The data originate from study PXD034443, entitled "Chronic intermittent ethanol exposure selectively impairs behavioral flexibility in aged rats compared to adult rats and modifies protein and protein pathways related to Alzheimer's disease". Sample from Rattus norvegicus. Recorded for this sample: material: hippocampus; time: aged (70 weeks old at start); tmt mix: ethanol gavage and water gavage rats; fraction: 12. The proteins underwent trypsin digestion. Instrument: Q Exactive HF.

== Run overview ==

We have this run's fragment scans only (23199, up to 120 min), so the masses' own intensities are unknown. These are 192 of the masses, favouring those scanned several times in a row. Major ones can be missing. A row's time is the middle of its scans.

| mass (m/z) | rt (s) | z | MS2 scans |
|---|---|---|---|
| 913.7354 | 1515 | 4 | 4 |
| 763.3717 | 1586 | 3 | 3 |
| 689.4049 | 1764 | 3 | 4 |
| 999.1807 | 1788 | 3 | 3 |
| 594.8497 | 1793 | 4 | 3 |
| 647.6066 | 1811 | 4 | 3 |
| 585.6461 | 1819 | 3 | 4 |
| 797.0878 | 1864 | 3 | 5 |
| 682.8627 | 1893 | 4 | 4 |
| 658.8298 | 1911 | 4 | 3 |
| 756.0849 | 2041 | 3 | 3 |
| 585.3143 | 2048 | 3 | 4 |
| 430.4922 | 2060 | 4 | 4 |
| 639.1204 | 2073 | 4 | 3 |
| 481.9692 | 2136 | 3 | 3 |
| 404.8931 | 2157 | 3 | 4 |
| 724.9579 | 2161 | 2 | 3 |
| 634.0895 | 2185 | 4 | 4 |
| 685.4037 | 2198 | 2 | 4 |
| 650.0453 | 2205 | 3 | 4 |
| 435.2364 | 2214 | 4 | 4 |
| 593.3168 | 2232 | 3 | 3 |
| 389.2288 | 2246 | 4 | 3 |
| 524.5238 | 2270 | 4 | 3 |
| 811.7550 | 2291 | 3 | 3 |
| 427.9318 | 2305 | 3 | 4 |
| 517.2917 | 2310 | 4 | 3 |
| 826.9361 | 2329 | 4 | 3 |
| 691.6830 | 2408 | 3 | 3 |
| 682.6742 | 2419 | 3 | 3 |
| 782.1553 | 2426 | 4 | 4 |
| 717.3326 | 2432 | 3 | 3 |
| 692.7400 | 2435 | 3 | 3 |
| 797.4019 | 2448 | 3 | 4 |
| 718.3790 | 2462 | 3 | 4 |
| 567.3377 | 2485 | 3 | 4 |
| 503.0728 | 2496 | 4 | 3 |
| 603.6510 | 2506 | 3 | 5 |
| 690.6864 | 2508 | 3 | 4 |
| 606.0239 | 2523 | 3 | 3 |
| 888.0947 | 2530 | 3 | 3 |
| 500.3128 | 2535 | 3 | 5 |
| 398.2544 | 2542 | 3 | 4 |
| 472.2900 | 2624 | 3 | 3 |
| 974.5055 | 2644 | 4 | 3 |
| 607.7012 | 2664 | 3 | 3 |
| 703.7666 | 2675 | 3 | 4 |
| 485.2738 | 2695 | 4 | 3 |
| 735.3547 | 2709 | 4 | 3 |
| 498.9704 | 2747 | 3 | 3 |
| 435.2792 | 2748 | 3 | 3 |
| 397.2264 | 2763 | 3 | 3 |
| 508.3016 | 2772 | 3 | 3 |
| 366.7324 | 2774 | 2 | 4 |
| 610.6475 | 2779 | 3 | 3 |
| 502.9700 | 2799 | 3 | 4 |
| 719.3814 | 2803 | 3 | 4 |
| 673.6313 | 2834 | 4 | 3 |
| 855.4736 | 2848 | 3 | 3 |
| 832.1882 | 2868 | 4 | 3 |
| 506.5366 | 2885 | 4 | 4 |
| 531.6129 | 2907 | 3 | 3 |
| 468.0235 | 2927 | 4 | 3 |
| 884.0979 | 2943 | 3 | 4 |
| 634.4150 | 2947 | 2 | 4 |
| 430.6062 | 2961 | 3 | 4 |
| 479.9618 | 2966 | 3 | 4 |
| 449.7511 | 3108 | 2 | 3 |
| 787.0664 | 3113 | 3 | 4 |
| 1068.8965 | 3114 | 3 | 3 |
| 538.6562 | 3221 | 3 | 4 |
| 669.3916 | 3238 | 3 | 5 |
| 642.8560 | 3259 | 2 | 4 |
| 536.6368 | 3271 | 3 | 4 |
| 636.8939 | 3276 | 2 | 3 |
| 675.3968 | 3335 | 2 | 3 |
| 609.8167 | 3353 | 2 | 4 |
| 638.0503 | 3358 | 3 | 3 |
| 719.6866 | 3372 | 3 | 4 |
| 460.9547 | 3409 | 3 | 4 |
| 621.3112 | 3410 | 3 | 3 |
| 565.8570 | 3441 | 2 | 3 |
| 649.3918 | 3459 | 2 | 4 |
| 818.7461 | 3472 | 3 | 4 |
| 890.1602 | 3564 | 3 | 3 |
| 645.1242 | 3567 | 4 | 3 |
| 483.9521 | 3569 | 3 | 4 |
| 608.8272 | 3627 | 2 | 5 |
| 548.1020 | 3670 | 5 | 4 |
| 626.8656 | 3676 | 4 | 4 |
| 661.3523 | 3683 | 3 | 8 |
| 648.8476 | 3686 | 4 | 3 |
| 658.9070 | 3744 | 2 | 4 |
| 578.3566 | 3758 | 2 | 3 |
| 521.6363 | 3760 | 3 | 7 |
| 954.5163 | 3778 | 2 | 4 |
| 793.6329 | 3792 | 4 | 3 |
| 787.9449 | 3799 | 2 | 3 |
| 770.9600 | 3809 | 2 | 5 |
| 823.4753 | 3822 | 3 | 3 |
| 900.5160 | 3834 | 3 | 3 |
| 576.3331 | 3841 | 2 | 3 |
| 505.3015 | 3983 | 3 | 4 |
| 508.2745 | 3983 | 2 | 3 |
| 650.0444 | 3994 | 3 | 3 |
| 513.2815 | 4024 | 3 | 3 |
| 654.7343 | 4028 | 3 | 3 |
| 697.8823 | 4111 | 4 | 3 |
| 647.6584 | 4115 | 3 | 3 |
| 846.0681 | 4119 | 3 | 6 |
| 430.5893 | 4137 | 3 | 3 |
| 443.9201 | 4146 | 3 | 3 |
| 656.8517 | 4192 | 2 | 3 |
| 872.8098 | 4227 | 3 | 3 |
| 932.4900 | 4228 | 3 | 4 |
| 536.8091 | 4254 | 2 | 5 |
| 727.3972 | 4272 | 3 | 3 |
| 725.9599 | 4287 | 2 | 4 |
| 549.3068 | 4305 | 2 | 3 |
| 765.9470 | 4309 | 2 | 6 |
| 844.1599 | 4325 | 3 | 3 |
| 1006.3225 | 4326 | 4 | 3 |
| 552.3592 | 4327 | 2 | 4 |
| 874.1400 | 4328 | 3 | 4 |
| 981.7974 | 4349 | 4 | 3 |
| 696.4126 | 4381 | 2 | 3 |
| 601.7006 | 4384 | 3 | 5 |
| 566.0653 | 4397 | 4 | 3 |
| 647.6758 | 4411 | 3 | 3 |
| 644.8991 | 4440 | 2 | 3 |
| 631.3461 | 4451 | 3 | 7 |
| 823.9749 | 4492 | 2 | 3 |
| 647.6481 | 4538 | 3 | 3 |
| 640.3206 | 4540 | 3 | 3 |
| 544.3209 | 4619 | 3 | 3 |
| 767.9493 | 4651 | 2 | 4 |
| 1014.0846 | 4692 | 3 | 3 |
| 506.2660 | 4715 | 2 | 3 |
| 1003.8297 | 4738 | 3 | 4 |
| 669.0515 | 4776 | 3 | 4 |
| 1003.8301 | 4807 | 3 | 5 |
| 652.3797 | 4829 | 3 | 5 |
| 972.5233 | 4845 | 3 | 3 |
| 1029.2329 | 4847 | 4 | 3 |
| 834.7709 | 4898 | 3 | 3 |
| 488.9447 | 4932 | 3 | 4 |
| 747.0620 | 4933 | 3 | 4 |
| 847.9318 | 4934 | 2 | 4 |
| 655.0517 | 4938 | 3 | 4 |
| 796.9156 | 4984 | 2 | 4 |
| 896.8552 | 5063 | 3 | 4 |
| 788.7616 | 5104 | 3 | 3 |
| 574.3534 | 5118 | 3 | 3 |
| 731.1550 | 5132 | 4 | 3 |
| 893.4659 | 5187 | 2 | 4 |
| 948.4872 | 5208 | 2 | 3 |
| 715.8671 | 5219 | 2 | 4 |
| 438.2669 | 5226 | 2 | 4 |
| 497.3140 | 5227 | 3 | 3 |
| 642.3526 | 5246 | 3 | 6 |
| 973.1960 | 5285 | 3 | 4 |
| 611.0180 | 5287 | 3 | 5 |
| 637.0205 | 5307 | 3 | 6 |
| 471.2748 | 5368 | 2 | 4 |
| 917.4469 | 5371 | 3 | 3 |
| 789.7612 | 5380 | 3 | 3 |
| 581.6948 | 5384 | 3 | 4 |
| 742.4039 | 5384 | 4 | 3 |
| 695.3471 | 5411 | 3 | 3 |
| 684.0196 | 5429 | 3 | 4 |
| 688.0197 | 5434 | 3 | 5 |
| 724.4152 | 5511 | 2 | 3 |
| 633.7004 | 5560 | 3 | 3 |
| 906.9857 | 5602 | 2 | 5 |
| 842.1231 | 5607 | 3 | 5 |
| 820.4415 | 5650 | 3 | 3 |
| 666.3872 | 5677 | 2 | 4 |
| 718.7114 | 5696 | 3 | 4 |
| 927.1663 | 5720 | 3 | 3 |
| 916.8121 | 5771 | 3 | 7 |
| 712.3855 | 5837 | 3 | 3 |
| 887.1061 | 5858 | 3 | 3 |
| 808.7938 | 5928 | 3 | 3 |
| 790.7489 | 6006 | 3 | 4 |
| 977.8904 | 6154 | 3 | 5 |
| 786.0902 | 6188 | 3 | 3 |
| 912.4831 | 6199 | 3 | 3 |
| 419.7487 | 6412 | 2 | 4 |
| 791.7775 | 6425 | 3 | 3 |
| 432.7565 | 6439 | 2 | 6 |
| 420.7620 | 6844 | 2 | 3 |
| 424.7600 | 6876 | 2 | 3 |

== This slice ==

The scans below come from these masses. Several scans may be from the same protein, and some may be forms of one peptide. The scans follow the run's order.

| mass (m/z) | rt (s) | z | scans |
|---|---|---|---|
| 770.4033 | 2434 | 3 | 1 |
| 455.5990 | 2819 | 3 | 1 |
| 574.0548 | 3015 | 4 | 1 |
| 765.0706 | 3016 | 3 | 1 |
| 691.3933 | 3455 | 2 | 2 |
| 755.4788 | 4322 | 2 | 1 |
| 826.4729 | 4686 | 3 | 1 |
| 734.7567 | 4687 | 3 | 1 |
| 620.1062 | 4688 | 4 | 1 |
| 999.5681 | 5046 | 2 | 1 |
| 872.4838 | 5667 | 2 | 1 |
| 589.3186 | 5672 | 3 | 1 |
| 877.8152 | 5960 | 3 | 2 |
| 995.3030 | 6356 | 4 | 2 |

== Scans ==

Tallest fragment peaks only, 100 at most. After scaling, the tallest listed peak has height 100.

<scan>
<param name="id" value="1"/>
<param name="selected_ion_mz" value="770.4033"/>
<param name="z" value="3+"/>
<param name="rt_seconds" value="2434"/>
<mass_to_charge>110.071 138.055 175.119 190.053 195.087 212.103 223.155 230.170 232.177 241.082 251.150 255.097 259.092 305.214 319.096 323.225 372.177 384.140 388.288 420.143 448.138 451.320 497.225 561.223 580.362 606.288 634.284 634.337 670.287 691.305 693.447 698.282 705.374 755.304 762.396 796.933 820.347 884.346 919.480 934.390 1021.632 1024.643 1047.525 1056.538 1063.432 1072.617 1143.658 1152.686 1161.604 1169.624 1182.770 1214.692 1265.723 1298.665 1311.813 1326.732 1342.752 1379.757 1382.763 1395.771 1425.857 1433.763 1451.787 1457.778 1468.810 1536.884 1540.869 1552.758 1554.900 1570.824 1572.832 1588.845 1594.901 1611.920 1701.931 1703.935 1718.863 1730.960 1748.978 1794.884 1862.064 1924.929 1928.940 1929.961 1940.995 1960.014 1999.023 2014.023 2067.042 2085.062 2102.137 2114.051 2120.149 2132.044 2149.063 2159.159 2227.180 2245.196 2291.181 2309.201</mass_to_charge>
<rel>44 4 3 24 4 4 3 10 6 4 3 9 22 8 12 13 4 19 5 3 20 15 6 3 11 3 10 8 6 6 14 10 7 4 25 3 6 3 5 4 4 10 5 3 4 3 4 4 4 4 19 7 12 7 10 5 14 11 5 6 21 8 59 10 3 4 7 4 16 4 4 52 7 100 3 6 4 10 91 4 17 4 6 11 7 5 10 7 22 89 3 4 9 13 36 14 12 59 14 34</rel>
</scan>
Hits:
#1 (ac)-M(ox)EELHGENEGK(tmtpro)LEK(tmtpro) (confident)
Protein: Transcription elongation factor A like 3 (Tceal6, M0RBL8)
Annotation: 110.071 [Imm-H], 190.053 [b1], 255.097 [b2-CH4SO], 305.214 [intact tag], 319.096 [b2], 372.177 [EEL internal], 384.140 [b3-CH4SO], 420.143 [a3], 448.138 [b3], 451.320 [y1], 497.225 [b4-CH4SO], 561.223 [b4], 580.362 [y2], 634.284 [b5-CH4SO], 670.287 [a5], 691.305 [b6-CH4SO], 693.447 [y3], 698.282 [b5], 755.304 [b6], 820.347 [b7-CH4SO], 884.346 [b7], 934.390 [b8-CH4SO], 1063.432 [b9-CH4SO], 1182.770 [y5], 1311.813 [y6], 1425.857 [y7], 1536.884 [y8-H2O], 1552.758 [b11-CH4SO], 1554.900 [y8], 1594.901 [y9-NH3], 1611.920 [y9], 1730.960 [y10-H2O], 1748.978 [y10], 1794.884 [b13-CH4SO], 1862.064 [y11], 2102.137 [y13-H2O], 2120.149 [y13], 2309.201 [precursor]

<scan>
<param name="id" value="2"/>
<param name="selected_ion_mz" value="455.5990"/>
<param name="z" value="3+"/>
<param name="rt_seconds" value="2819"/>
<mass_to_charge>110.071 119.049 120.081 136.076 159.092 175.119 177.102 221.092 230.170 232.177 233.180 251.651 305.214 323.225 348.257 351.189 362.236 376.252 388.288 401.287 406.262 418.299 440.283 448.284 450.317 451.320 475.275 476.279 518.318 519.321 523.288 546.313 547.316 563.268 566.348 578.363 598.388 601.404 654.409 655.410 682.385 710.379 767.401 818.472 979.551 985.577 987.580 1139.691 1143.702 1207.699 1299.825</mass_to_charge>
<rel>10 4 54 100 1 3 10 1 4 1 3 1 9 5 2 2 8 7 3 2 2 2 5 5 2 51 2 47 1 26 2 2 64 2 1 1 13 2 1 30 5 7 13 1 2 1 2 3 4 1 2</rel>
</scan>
Hits:
#1 (tmtpro)-GNAYGFK(tmtpro) (confident)
Protein: Disheveled-associated activator of morphogenesis 1 (Daam1, A0A8I6GM04)
Annotation: 120.081 [Imm-F], 136.076 [Imm-Y], 221.092 [YG internal], 305.214 [intact tag], 362.236 [b1], 448.284 [a2], 451.320 [y1], 476.279 [b2], 519.321 [a3], 547.316 [b3], 598.388 [y2], 655.410 [y3], 682.385 [a4], 710.379 [b4], 767.401 [b5], 818.472 [y4]

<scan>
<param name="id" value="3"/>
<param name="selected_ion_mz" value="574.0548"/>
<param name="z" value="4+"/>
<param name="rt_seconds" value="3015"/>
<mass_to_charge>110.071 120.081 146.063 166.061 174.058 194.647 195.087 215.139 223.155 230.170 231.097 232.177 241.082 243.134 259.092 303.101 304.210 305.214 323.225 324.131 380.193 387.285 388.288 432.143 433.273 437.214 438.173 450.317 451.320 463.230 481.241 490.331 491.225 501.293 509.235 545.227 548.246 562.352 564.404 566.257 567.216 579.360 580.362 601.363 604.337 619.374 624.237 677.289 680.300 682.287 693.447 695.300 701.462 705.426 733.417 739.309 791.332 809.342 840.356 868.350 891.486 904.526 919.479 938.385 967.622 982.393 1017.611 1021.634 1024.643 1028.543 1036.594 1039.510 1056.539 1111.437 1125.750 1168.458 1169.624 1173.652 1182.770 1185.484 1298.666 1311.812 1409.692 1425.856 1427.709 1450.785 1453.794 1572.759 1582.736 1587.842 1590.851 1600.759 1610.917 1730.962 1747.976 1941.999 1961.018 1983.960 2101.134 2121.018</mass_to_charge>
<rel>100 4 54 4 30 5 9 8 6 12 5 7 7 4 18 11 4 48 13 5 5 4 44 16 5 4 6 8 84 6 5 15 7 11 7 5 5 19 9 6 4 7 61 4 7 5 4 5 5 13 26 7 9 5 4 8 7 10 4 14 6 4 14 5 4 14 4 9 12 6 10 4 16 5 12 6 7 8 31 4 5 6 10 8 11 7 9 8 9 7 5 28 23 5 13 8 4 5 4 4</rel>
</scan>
Compared with scan 1, the neutral mass is about 16.00 Da lighter. Shared peaks include that scan's y1, y2, y3, y5, y6 and y7. Moved by the same mass: scan 1's b1 to 174.058, b2 to 303.101, b3 to 432.143, b4 to 545.227, b5 to 682.287.
Hits:
#1 (ac)-MEELHGENEGK(tmtpro)LEK(tmtpro) (confident)
Protein: Transcription elongation factor A like 3 (Tceal6, M0RBL8)
Annotation: 110.071 [Imm-H], 146.063 [a1], 174.058 [b1], 195.087 [HG internal], 215.139 [EL-CO internal], 231.097 [EE-CO internal], 241.082 [EE-H2O internal], 243.134 [EL internal], 259.092 [EE internal], 303.101 [b2], 305.214 [intact tag], 324.131 [HGE internal], 380.193 [ELH internal], 432.143 [b3], 437.214 [ELHG internal], 438.173 [HGEN internal], 451.320 [y1], 490.331 [GK(tmtpro) internal], 509.235 [EELH internal], 545.227 [b4], 562.352 [y2-H2O], 580.362 [y2], 601.363 [EGK(tmtpro)-H2O internal], 619.374 [EGK(tmtpro) internal], 682.287 [b5], 693.447 [y3], 733.417 [NEGK(tmtpro) internal], 739.309 [b6], 840.356 [a7], 868.350 [b7], 982.393 [b8], 1111.437 [b9], 1125.750 [y4], 1168.458 [b10], 1182.770 [y5], 1311.812 [y6], 1425.856 [y7], 1572.759 [a11], 1582.736 [b11-H2O], 1600.759 [b11], 1730.962 [y10-H2O]

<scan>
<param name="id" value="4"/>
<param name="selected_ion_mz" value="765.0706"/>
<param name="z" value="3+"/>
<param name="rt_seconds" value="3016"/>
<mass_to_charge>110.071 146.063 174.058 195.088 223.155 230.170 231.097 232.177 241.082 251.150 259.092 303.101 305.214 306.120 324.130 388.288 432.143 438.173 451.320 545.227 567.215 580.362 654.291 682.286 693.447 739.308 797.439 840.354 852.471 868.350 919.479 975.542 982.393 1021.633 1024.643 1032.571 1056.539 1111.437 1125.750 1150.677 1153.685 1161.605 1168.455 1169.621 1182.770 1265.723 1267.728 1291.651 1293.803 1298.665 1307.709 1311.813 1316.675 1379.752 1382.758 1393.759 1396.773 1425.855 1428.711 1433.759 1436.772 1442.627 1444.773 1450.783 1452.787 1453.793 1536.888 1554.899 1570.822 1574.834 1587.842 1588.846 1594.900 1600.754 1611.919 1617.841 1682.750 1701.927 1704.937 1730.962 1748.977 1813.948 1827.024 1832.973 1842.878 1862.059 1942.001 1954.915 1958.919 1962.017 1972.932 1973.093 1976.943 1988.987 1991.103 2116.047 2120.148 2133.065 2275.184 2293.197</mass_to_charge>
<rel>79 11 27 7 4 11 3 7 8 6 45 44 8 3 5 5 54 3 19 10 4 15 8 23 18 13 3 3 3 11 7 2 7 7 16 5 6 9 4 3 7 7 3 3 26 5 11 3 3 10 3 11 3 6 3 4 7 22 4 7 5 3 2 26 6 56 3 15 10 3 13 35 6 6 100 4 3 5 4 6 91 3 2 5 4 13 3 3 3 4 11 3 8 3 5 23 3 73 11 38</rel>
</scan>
The same neutral mass as scan 3, at another charge and at about the same time. Recurring here: scan 3's b11, y1, y2, y3, y4, y5, y6 and y7.
Hits:
#1 (ac)-MEELHGENEGK(tmtpro)LEK(tmtpro) (confident)
Protein: Transcription elongation factor A like 3 (Tceal6, M0RBL8)
Annotation: 110.071 [Imm-H], 146.063 [a1], 174.058 [b1], 195.088 [HG internal], 223.155 [LH-CO internal], 231.097 [EE-CO internal], 241.082 [EE-H2O internal], 251.150 [LH internal], 259.092 [EE internal], 303.101 [b2], 305.214 [intact tag], 306.120 [HGE-H2O internal], 324.130 [HGE internal], 432.143 [b3], 438.173 [HGEN internal], 451.320 [y1], 545.227 [b4], 580.362 [y2], 654.291 [a5], 682.286 [b5], 693.447 [y3], 739.308 [b6], 840.354 [a7], 868.350 [b7], 982.393 [b8], 1111.437 [b9], 1125.750 [y4], 1168.455 [b10], 1182.770 [y5], 1293.803 [y6-H2O], 1311.813 [y6], 1425.855 [y7], 1536.888 [y8-H2O], 1554.899 [y8], 1594.900 [y9-NH3], 1600.754 [b11], 1611.919 [y9], 1730.962 [y10-H2O], 1748.977 [y10], 1842.878 [b13], 1862.059 [y11], 1973.093 [y12-H2O], 1991.103 [y12], 2120.148 [y13], 2293.197 [precursor]

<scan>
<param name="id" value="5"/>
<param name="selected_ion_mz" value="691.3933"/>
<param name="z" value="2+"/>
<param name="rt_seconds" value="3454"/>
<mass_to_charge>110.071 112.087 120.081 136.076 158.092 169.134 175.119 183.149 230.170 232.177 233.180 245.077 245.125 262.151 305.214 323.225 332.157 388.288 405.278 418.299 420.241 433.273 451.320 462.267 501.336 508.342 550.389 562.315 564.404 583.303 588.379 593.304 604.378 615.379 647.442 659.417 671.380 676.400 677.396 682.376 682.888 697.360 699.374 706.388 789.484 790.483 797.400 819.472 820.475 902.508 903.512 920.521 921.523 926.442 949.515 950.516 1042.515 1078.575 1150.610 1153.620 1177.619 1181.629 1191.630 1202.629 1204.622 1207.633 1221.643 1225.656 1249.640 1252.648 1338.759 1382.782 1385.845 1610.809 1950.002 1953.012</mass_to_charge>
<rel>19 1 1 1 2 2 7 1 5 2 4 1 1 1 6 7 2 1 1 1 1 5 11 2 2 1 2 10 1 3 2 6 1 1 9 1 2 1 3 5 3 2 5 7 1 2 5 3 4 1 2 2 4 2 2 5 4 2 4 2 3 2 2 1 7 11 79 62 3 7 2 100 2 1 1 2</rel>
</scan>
Hits:
#1 (tmtpro)-QC(cam)LLTLSSR (probable)
Protein: Inactive phospholipase C-like protein 1 (Plcl1, Q62688)
Annotation: 112.087 [Imm-R-NH3], 158.092 [y1-NH3], 175.119 [y1], 245.125 [y2-NH3], 262.151 [y2], 305.214 [intact tag], 332.157 [y3-NH3], 405.278 [a1], 433.273 [b1], 462.267 [y4], 593.304 [b2], 676.400 [y6], 706.388 [b3], 789.484 [y7], 819.472 [b4], 902.508 [b5-H2O], 920.521 [b5], 949.515 [y8]

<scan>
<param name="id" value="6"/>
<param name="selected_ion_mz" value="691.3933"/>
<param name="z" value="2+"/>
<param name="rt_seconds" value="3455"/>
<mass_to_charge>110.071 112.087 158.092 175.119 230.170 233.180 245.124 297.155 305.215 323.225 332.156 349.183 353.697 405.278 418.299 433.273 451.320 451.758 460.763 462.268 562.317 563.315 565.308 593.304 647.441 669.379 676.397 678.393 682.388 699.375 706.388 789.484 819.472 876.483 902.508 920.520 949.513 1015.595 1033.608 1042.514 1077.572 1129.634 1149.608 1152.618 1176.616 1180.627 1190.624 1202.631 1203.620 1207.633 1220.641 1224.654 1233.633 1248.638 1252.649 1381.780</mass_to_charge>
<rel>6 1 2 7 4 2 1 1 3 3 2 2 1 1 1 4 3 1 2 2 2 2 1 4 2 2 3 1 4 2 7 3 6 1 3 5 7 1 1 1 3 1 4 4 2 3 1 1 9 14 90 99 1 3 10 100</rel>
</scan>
Same precursor as scan 5 and at about the same time. The peaks in common include scan 5's b3, b4, b5, y1, y4, y6, y7 and y8.
Hits:
#1 (tmtpro)-QC(cam)LLTLSSR (confident)
Protein: Inactive phospholipase C-like protein 1 (Plcl1, Q62688)
Annotation: 112.087 [Imm-R-NH3], 158.092 [y1-NH3], 175.119 [y1], 245.124 [y2-NH3], 305.215 [intact tag], 332.156 [y3-NH3], 349.183 [y3], 405.278 [a1], 433.273 [b1], 462.268 [y4], 563.315 [y5], 565.308 [a2], 593.304 [b2], 676.397 [y6], 678.393 [a3], 682.388 [precursor-H2O²⁺], 706.388 [b3], 789.484 [y7], 819.472 [b4], 902.508 [b5-H2O], 920.520 [b5], 949.513 [y8], 1015.595 [b6-H2O], 1033.608 [b6], 1381.780 [precursor]

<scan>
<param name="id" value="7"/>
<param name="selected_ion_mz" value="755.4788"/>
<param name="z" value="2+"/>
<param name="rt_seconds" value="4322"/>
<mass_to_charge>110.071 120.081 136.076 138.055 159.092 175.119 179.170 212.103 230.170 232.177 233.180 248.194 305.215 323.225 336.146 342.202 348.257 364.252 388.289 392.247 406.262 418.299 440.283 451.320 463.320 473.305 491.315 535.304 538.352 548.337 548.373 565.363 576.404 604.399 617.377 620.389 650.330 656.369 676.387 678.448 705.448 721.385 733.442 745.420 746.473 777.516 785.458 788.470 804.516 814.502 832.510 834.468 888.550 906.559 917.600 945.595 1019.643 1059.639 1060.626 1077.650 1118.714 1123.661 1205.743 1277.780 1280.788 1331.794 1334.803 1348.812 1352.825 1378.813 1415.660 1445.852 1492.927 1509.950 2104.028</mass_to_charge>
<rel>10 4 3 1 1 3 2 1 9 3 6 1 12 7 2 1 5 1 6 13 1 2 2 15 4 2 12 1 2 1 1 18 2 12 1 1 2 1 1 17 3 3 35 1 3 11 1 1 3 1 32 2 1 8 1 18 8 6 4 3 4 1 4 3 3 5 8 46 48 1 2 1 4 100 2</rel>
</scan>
Hits:
#1 (tmtpro)-SVLEVINK(tmtpro) (confident)
Protein: Inactive phospholipase C-like protein 1 (Plcl1, Q62688)
Annotation: 305.215 [intact tag], 342.202 [VLE internal], 364.252 [a1], 392.247 [b1], 451.320 [y1], 463.320 [a2], 473.305 [b2-H2O], 491.315 [b2], 548.337 [y2-NH3], 565.363 [y2], 576.404 [a3], 604.399 [b3], 678.448 [y3], 705.448 [a4], 733.442 [b4], 746.473 [precursor-H2O²⁺], 777.516 [y4], 804.516 [a5], 814.502 [b5-H2O], 832.510 [b5], 888.550 [y5-H2O], 906.559 [y5], 917.600 [a6], 945.595 [b6], 1019.643 [y6], 1059.639 [b7], 1118.714 [y7], 1509.950 [precursor]

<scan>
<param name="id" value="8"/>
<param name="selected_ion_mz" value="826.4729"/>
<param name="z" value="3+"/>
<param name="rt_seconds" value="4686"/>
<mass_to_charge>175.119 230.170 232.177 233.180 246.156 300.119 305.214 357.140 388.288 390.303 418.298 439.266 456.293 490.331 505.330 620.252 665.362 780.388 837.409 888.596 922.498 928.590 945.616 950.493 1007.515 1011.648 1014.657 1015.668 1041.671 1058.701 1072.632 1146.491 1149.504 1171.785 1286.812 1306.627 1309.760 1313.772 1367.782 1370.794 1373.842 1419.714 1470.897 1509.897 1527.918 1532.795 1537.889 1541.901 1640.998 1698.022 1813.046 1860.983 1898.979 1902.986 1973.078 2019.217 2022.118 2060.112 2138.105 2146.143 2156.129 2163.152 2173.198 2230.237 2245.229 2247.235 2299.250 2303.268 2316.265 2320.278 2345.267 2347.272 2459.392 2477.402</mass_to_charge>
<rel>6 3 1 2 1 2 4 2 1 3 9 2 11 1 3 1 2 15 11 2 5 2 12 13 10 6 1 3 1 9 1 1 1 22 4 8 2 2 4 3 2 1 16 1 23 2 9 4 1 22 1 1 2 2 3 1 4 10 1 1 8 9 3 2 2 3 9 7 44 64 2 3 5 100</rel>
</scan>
Hits:
#1 (tmtpro)-LSC(cam)DGLGPSDLLGK(tmtpro)PLAR (confident)
Protein: cGMP-dependent 3',5'-cyclic phosphodiesterase (Pde2a, Q01062)
Annotation: 175.119 [y1], 246.156 [y2], 300.119 [PSD internal], 305.214 [intact tag], 357.140 [GPSD internal], 390.303 [a1], 418.298 [b1], 439.266 [y4-NH3], 456.293 [y4], 490.331 [GK(tmtpro) internal], 505.330 [b2], 665.362 [b3], 780.388 [b4], 837.409 [b5], 888.596 [y5], 922.498 [a6], 928.590 [y6-NH3], 945.616 [y6], 950.493 [b6], 1007.515 [b7], 1041.671 [y7-NH3], 1058.701 [y7], 1171.785 [y8], 1286.812 [y9], 1306.627 [b10], 1373.842 [y10], 1419.714 [b11], 1470.897 [y11], 1509.897 [y12-H2O], 1527.918 [y12], 1532.795 [b12], 1640.998 [y13], 1698.022 [y14], 1813.046 [y15], 1973.078 [y16], 2022.118 [b14], 2060.112 [y17], 2477.402 [precursor]

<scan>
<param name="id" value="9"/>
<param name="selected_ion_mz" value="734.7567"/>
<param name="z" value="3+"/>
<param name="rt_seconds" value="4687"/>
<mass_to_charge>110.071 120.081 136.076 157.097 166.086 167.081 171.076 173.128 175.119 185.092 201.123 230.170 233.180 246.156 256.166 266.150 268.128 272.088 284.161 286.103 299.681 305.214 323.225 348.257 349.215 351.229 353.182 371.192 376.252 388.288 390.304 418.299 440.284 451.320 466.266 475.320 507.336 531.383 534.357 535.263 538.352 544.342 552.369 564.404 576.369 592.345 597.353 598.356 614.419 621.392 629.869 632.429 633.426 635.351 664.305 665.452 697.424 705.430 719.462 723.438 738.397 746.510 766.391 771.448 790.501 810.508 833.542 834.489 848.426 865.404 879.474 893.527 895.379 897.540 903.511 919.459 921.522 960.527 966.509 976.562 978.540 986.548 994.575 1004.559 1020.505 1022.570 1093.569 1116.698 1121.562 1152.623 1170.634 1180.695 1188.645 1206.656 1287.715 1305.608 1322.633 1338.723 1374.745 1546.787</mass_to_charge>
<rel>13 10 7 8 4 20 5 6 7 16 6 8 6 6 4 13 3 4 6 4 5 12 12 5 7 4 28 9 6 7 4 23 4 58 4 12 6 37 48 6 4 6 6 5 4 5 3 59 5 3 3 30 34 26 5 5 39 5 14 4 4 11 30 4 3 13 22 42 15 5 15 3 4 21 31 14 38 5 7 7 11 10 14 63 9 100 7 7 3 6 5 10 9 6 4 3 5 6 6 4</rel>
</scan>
Hits:
#1 (tmtpro)-LITSDSTPSVSLVM(ox)K(tmtpro) (confident)
Protein: Inactive phospholipase C-like protein 1 (Plcl1, Q62688)
Annotation: 157.097 [PS-CO internal], 167.081 [PS-H2O internal], 173.128 [SL-CO internal], 185.092 [PS internal], 201.123 [SL internal], 266.150 [PSV-H2O internal], 284.161 [PSV internal], 299.681 [y2²⁺], 305.214 [intact tag], 349.215 [y3²⁺], 371.192 [PSVS internal], 390.304 [a1], 418.299 [b1], 451.320 [y1], 531.383 [b2], 534.357 [y2-CH4SO], 598.356 [y2], 614.419 [b3-H2O], 632.429 [b3], 633.426 [y3-CH4SO], 697.424 [y3], 719.462 [b4], 746.510 [y4-CH4SO], 810.508 [y4], 833.542 [y5-CH4SO], 834.489 [b5], 893.527 [a6], 897.540 [y5], 903.511 [b6-H2O], 921.522 [b6], 994.575 [a7], 1004.559 [b7-H2O], 1022.570 [b7], 1116.698 [y8-CH4SO], 1180.695 [y8], 1188.645 [b9-H2O], 1206.656 [b9], 1287.715 [b10-H2O], 1374.745 [b11-H2O]

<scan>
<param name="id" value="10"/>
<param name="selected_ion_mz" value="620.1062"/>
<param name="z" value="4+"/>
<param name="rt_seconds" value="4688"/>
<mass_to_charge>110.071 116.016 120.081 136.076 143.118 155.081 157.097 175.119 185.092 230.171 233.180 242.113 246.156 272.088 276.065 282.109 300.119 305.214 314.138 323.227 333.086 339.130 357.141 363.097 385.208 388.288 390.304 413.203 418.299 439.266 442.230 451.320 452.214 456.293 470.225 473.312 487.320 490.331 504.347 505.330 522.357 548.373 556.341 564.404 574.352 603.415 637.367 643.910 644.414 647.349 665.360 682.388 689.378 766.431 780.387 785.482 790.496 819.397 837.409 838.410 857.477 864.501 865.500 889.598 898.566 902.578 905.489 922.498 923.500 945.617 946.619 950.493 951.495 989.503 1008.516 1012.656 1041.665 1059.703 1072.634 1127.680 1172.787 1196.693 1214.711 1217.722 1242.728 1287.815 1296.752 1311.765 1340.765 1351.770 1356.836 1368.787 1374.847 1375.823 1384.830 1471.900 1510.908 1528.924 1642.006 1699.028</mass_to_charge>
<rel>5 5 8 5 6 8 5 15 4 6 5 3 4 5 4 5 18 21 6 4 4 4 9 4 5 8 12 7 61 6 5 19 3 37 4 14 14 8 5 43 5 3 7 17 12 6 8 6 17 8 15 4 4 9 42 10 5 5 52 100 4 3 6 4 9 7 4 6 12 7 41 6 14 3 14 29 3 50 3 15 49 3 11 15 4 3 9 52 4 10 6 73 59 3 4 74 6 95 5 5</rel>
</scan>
The same neutral mass as scan 8, in a different charge state and at about the same time. The peaks in common include scan 8's b3, b4, b5, b6, y1, y2, y4 and y6.
Hits:
#1 (tmtpro)-LSC(cam)DGLGPSDLLGK(tmtpro)PLAR (confident)
Protein: cGMP-dependent 3',5'-cyclic phosphodiesterase (Pde2a, Q01062)
Annotation: 175.119 [y1], 242.113 [GPS internal], 246.156 [y2], 282.109 [PSD-H2O internal], 300.119 [PSD internal], 305.214 [intact tag], 333.086 [C(cam)DG internal], 357.141 [GPSD internal], 363.097 [SC(cam)D internal], 390.304 [a1], 413.203 [PSDL internal], 418.299 [b1], 439.266 [y4-NH3], 456.293 [y4], 473.312 [y6²⁺], 487.320 [b2-H2O], 505.330 [b2], 603.415 [LGK(tmtpro) internal], 637.367 [a3], 643.910 [y9²⁺], 647.349 [b3-H2O], 665.360 [b3], 780.387 [b4], 819.397 [b5-H2O], 837.409 [b5], 922.498 [a6], 945.617 [y6], 950.493 [b6], 989.503 [b7-H2O], 1041.665 [y7-NH3]

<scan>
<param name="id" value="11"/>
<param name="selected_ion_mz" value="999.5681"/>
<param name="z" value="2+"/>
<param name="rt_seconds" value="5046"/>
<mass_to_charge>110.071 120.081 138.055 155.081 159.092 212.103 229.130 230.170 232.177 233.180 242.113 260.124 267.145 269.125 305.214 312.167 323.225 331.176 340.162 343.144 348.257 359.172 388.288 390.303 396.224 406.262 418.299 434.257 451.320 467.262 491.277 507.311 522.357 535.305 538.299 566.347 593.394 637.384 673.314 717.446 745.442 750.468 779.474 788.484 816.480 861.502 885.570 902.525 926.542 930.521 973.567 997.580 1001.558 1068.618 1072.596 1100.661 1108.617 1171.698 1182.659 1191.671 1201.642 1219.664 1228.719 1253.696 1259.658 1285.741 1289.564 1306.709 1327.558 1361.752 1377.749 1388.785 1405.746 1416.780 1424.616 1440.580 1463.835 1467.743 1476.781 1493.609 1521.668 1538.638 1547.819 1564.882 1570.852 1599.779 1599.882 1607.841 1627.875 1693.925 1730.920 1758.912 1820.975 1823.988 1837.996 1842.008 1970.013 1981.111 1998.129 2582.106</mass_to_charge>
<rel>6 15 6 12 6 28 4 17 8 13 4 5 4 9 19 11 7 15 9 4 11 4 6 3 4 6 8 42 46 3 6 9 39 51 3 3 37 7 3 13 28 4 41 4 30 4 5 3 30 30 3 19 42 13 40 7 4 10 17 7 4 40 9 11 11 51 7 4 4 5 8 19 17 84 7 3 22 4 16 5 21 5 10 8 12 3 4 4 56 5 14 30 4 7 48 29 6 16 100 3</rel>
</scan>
Hits:
#1 (tmtpro)-ETPLANAAFWAAK(tmtpro) (confident)
Protein: Ankyrin repeat domain 29 (Ankrd29, A0A8I6A693)
Annotation: 120.081 [Imm-F], 159.092 [Imm-W], 305.214 [intact tag], 396.224 [PLAN internal], 406.262 [a1], 434.257 [b1], 451.320 [y1], 467.262 [PLANA internal], 507.311 [a2], 522.357 [y2], 535.305 [b2], 538.299 [PLANAA internal], 593.394 [y3], 717.446 [a4], 745.442 [b4], 779.474 [y4], 788.484 [a5], 816.480 [b5], 902.525 [a6], 926.542 [y5], 930.521 [b6], 973.567 [a7], 997.580 [y6], 1001.558 [b7], 1068.618 [y7], 1072.596 [b8], 1182.659 [y8], 1191.671 [a9], 1219.664 [b9], 1253.696 [y9], 1377.749 [a10], 1405.746 [b10], 1463.835 [y11], 1476.781 [b11], 1547.819 [b12], 1564.882 [y12], 1998.129 [precursor]

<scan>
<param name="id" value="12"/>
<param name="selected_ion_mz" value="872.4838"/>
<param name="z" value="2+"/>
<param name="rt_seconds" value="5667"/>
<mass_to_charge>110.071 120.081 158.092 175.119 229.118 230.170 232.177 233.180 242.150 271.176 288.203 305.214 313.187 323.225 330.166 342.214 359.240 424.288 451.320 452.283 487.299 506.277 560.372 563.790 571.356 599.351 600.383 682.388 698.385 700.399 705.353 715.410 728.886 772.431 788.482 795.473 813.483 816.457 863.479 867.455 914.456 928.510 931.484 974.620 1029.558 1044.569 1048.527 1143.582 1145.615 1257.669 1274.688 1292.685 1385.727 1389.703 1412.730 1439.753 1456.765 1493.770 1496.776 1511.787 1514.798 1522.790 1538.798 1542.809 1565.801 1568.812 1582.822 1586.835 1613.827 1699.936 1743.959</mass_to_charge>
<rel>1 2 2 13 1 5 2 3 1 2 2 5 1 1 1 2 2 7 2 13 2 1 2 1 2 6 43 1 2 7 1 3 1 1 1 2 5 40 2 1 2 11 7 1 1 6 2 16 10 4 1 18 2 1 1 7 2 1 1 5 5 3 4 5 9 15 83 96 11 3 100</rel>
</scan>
Hits:
#1 (tmtpro)-FFTLDTDLQALR (confident)
Protein: Inactive phospholipase C-like protein 1 (Plcl1, Q62688)
Annotation: 120.081 [Imm-F], 158.092 [y1-NH3], 175.119 [y1], 271.176 [y2-NH3], 288.203 [y2], 305.214 [intact tag], 313.187 [LQA internal], 330.166 [TLD internal], 342.214 [y3-NH3], 359.240 [y3], 424.288 [a1], 452.283 [b1], 487.299 [y4], 571.356 [a2], 599.351 [b2], 600.383 [y5], 682.388 [b3-H2O], 698.385 [y6-NH3], 700.399 [b3], 715.410 [y6], 795.473 [b4-H2O], 813.483 [b4], 816.457 [y7], 863.479 [precursor-H2O²⁺], 914.456 [y8-NH3], 928.510 [b5], 931.484 [y8], 1029.558 [b6], 1044.569 [y9], 1145.615 [y10], 1257.669 [b8], 1292.685 [y11], 1385.727 [b9], 1456.765 [b10], 1743.959 [precursor]

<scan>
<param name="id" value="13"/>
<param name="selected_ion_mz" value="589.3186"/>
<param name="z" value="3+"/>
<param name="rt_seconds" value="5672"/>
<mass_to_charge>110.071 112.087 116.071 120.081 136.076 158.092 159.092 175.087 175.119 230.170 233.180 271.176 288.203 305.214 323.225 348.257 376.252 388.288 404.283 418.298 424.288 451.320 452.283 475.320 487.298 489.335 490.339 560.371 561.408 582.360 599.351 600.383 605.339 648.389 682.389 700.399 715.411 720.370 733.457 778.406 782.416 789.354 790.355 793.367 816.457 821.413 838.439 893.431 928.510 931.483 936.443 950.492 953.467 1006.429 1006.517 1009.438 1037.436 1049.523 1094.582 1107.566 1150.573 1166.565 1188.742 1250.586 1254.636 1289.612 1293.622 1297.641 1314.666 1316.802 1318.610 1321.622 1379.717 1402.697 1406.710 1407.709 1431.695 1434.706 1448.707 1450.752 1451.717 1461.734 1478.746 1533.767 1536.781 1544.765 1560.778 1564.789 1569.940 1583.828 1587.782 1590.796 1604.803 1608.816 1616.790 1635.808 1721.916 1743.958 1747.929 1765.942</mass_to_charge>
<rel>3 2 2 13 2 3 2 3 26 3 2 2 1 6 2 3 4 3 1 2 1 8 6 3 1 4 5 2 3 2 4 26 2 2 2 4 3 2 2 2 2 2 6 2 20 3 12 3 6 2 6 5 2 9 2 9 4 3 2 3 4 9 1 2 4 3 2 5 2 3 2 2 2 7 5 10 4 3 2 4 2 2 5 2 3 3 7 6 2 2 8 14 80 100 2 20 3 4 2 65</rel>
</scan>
Against scan 12, the neutral mass is about 21.98 Da heavier. The peaks in common include that scan's b2, b3, y1, y2, y4, y5, y6 and y7. Shifted by that mass: scan 12's b5 to 950.492, b9 to 1407.709, b10 to 1478.746, y8 to 953.467, y11 to 1314.666.
Hits:
#1 (tmtpro)-FFTLDTDLQALR and a sodium ion in place of a proton (+21.982 Da), position not fixed by the fragments (probable)
Protein: Inactive phospholipase C-like protein 1 (Plcl1, Q62688)
Annotation: 112.087 [Imm-R-NH3], 120.081 [Imm-F], 158.092 [y1-NH3], 175.119 [y1], 271.176 [y2-NH3], 288.203 [y2], 305.214 [intact tag], 424.288 [a1], 452.283 [b1], 487.298 [y4], 599.351 [b2], 600.383 [y5], 682.389 [b3-H2O], 700.399 [b3], 715.411 [y6], 816.457 [y7], 936.443 [y8-NH3], 950.492 [b5], 953.467 [y8], 1049.523 [y9-NH3], 1150.573 [y10-NH3], 1166.565 [b7], 1297.641 [y11-NH3], 1314.666 [y11], 1379.717 [a9], 1407.709 [b9], 1450.752 [a10], 1478.746 [b10], 1765.942 [precursor]

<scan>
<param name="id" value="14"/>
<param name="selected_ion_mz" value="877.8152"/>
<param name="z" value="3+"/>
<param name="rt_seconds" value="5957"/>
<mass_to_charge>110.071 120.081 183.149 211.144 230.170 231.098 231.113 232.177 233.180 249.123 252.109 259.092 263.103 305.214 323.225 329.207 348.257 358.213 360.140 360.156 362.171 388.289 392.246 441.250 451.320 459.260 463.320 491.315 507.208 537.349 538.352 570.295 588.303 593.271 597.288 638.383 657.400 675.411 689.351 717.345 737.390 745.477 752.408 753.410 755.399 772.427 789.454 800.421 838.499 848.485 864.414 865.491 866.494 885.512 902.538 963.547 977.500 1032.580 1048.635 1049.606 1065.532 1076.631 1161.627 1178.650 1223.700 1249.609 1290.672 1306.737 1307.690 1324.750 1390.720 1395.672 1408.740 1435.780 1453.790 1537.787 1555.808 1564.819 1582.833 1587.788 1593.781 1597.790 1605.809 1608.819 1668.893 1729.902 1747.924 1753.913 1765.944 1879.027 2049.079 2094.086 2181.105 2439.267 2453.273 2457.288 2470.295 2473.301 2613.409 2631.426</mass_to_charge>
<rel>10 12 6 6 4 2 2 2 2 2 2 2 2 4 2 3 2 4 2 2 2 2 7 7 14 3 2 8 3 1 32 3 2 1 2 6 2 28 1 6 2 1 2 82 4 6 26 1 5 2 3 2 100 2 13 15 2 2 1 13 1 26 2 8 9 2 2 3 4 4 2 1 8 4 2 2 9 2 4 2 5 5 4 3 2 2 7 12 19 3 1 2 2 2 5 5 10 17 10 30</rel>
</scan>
Hits:
#1 (tmtpro)-SVFDIPIFTEEFLNHSK(tmtpro) (confident)
Protein: High mobility group protein 20A (Hmg20a, A0A8I6ATE6)
Annotation: 110.071 [Imm-H], 120.081 [Imm-F], 183.149 [IP-CO internal], 211.144 [IP internal], 231.098 [TE internal], 231.113 [FT-H2O internal], 249.123 [FT internal], 252.109 [NH internal], 259.092 [EE internal], 263.103 [FD internal], 305.214 [intact tag], 329.207 [y3-H2O²⁺], 358.213 [PIF internal], 360.140 [TEE internal], 362.171 [VFD internal], 392.246 [b1], 451.320 [y1], 459.260 [PIFT internal], 463.320 [a2], 491.315 [b2], 507.208 [FTEE internal], 538.352 [y2], 588.303 [PIFTE internal], 638.383 [b3], 657.400 [y3-H2O], 675.411 [y3], 717.345 [PIFTEE internal], 753.410 [b4], 772.427 [y4-NH3], 789.454 [y4], 838.499 [a5], 848.485 [b5-H2O], 866.494 [b5], 885.512 [y5-NH3], 902.538 [y5], 963.547 [b6], 1032.580 [y6-NH3], 1048.635 [a7], 1049.606 [y6], 1076.631 [b7], 1161.627 [y7-NH3], 1178.650 [y7], 1223.700 [b8], 1290.672 [y8-NH3], 1306.737 [b9-H2O], 1307.690 [y8], 1324.750 [b9], 1390.720 [y9-H2O], 1408.740 [y9], 1435.780 [b10-H2O], 1453.790 [b10], 1537.787 [y10-H2O], 1555.808 [y10], 1564.819 [b11-H2O], 1582.833 [b11], 1668.893 [y11], 1729.902 [b12], 1747.924 [y12-H2O], 1765.944 [y12], 1879.027 [y13], 2094.086 [b15], 2181.105 [b16], 2631.426 [precursor]

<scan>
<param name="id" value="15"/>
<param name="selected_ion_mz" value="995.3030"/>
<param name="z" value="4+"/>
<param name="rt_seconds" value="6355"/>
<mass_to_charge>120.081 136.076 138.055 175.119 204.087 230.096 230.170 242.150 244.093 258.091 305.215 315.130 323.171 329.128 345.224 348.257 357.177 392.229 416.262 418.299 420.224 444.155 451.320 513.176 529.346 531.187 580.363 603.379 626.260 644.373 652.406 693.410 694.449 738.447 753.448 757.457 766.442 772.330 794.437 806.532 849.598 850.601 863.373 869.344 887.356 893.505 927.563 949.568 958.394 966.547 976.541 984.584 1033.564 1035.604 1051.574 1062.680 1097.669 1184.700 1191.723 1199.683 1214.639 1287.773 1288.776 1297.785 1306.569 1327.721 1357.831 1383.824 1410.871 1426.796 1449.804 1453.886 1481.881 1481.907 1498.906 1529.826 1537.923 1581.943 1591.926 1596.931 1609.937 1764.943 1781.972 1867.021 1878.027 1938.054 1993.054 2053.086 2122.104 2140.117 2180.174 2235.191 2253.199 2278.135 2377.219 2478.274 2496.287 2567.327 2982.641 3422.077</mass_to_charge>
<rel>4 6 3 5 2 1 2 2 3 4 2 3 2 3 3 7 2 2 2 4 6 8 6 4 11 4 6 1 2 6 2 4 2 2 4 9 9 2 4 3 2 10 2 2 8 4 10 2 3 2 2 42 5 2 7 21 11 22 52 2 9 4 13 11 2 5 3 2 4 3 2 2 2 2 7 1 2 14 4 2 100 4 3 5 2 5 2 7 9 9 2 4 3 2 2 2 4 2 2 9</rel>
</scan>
Hits:
#1 (tmtpro)-LK(tmtpro)PDEPPPQPC(cam)ADSLQDALLSLGAVIDIAGLR (confident)
Protein: cGMP-dependent 3',5'-cyclic phosphodiesterase (Pde2a, Q01062)
Annotation: 175.119 [y1], 242.150 [LGA internal], 305.215 [intact tag], 315.130 [QDA internal], 323.171 [PPQ internal], 329.128 [PC(cam)A internal], 345.224 [y3], 357.177 [LQD internal], 416.262 [y4], 418.299 [b1], 420.224 [PPPQ internal], 444.155 [PC(cam)AD internal], 529.346 [y5], 531.187 [PC(cam)ADS internal], 644.373 [y6], 757.457 [y7], 850.601 [b2], 927.563 [y9], 984.584 [y10], 1062.680 [b4], 1097.669 [y11], 1184.700 [y12], 1191.723 [b5], 1288.776 [b6], 1297.785 [y13], 1410.871 [y14], 1481.907 [y15], 1596.931 [y16], 1781.972 [b28²⁺], 2253.199 [y22-H2O]

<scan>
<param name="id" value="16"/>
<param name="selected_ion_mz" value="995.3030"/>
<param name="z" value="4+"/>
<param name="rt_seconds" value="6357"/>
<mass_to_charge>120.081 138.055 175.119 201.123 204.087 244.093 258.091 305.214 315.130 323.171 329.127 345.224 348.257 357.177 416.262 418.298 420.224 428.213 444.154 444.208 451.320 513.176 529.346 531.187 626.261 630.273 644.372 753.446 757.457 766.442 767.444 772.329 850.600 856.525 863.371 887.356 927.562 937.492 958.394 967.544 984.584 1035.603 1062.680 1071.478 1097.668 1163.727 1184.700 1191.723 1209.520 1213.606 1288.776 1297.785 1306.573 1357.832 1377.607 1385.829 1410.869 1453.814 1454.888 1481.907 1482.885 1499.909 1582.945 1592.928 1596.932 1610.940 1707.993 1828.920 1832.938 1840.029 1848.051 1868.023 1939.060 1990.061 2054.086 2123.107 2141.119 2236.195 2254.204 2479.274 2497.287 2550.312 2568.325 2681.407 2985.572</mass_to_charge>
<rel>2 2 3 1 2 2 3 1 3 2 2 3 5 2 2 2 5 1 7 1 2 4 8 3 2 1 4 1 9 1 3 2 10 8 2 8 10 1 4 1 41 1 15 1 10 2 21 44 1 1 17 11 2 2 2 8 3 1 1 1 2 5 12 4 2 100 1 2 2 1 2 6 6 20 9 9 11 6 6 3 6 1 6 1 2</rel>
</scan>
The same precursor as scan 15 and at about the same time. Shared peaks include scan 15's y9, y10, y11, y12, y13, y14, y15 and y16.
Hits:
#1 (tmtpro)-LK(tmtpro)PDEPPPQPC(cam)ADSLQDALLSLGAVIDIAGLR (confident)
Protein: cGMP-dependent 3',5'-cyclic phosphodiesterase (Pde2a, Q01062)
Annotation: 175.119 [y1], 201.123 [SL internal], 244.093 [QD internal], 258.091 [PC(cam) internal], 305.214 [intact tag], 315.130 [QDA internal], 323.171 [PPQ internal], 329.127 [PC(cam)A internal], 345.224 [y3], 357.177 [LQD internal], 416.262 [y4], 418.298 [b1], 420.224 [PPPQ internal], 428.213 [LQDA internal], 444.154 [PC(cam)AD internal], 444.208 [DSLQ internal], 529.346 [y5], 531.187 [PC(cam)ADS internal], 644.372 [y6], 757.457 [y7], 850.600 [b2], 856.525 [y8], 927.562 [y9], 984.584 [y10], 1062.680 [b4], 1097.668 [y11], 1163.727 [a5], 1184.700 [y12], 1191.723 [b5], 1288.776 [b6], 1297.785 [y13], 1357.832 [a7], 1385.829 [b7], 1410.869 [y14], 1454.888 [a8], 1481.907 [y15], 1482.885 [b8], 1582.945 [a9], 1592.928 [b9-H2O], 1596.932 [y16], 1610.940 [b9], 1707.993 [b10], 1840.029 [a11], 1868.023 [b11], 1939.060 [b12], 2054.086 [b13], 2123.107 [b14-H2O], 2141.119 [b14], 2236.195 [b15-H2O], 2254.204 [b15], 2479.274 [b17-H2O], 2497.287 [b17], 2550.312 [b18-H2O], 2568.325 [b18], 2681.407 [b19]

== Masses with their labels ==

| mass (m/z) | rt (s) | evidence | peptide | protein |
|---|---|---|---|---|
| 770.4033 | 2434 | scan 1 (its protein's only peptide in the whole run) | (ac)-M(ox)EELHGENEGK(tmtpro)LEK(tmtpro) | Tceal6 (rests on one peptide) |
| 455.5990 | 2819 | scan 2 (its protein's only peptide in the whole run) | (tmtpro)-GNAYGFK(tmtpro) | Daam1 (rests on one peptide) |
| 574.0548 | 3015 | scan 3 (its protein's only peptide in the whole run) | (ac)-MEELHGENEGK(tmtpro)LEK(tmtpro) | Tceal6 (rests on one peptide) |
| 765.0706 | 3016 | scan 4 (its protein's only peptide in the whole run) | (ac)-MEELHGENEGK(tmtpro)LEK(tmtpro) | Tceal6 (rests on one peptide) |
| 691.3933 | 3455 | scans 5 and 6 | (tmtpro)-QC(cam)LLTLSSR | Plcl1 |
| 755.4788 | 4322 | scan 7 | (tmtpro)-SVLEVINK(tmtpro) | Plcl1 |
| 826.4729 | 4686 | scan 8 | (tmtpro)-LSC(cam)DGLGPSDLLGK(tmtpro)PLAR | Pde2a |
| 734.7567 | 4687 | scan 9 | (tmtpro)-LITSDSTPSVSLVM(ox)K(tmtpro) | Plcl1 |
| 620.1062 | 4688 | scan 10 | (tmtpro)-LSC(cam)DGLGPSDLLGK(tmtpro)PLAR | Pde2a |
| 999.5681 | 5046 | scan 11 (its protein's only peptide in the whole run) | (tmtpro)-ETPLANAAFWAAK(tmtpro) | Ankrd29 (rests on one peptide) |
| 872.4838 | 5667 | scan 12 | (tmtpro)-FFTLDTDLQALR | Plcl1 |
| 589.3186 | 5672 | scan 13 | (tmtpro)-FFTLDTDLQALR with a sodium ion in place of a proton (+21.982 Da); the site is not settled | Plcl1 |
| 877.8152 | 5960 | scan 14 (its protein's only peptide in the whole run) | (tmtpro)-SVFDIPIFTEEFLNHSK(tmtpro) | Hmg20a (rests on one peptide) |
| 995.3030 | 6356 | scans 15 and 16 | (tmtpro)-LK(tmtpro)PDEPPPQPC(cam)ADSLQDALLSLGAVIDIAGLR | Pde2a |

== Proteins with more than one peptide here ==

- Scans 5, 6, 7, 9, 12 and 13: 4 peptides of Inactive phospholipase C-like protein 1 (Plcl1, Q62688). These scans cover residues 135-146, 471-478 and 926-949 of its 1096 residues.
- Scans 8, 10, 15 and 16: 2 peptides of cGMP-dependent 3',5'-cyclic phosphodiesterase (Pde2a, Q01062). These scans cover residues 24-55 and 108-125 of its 928 residues.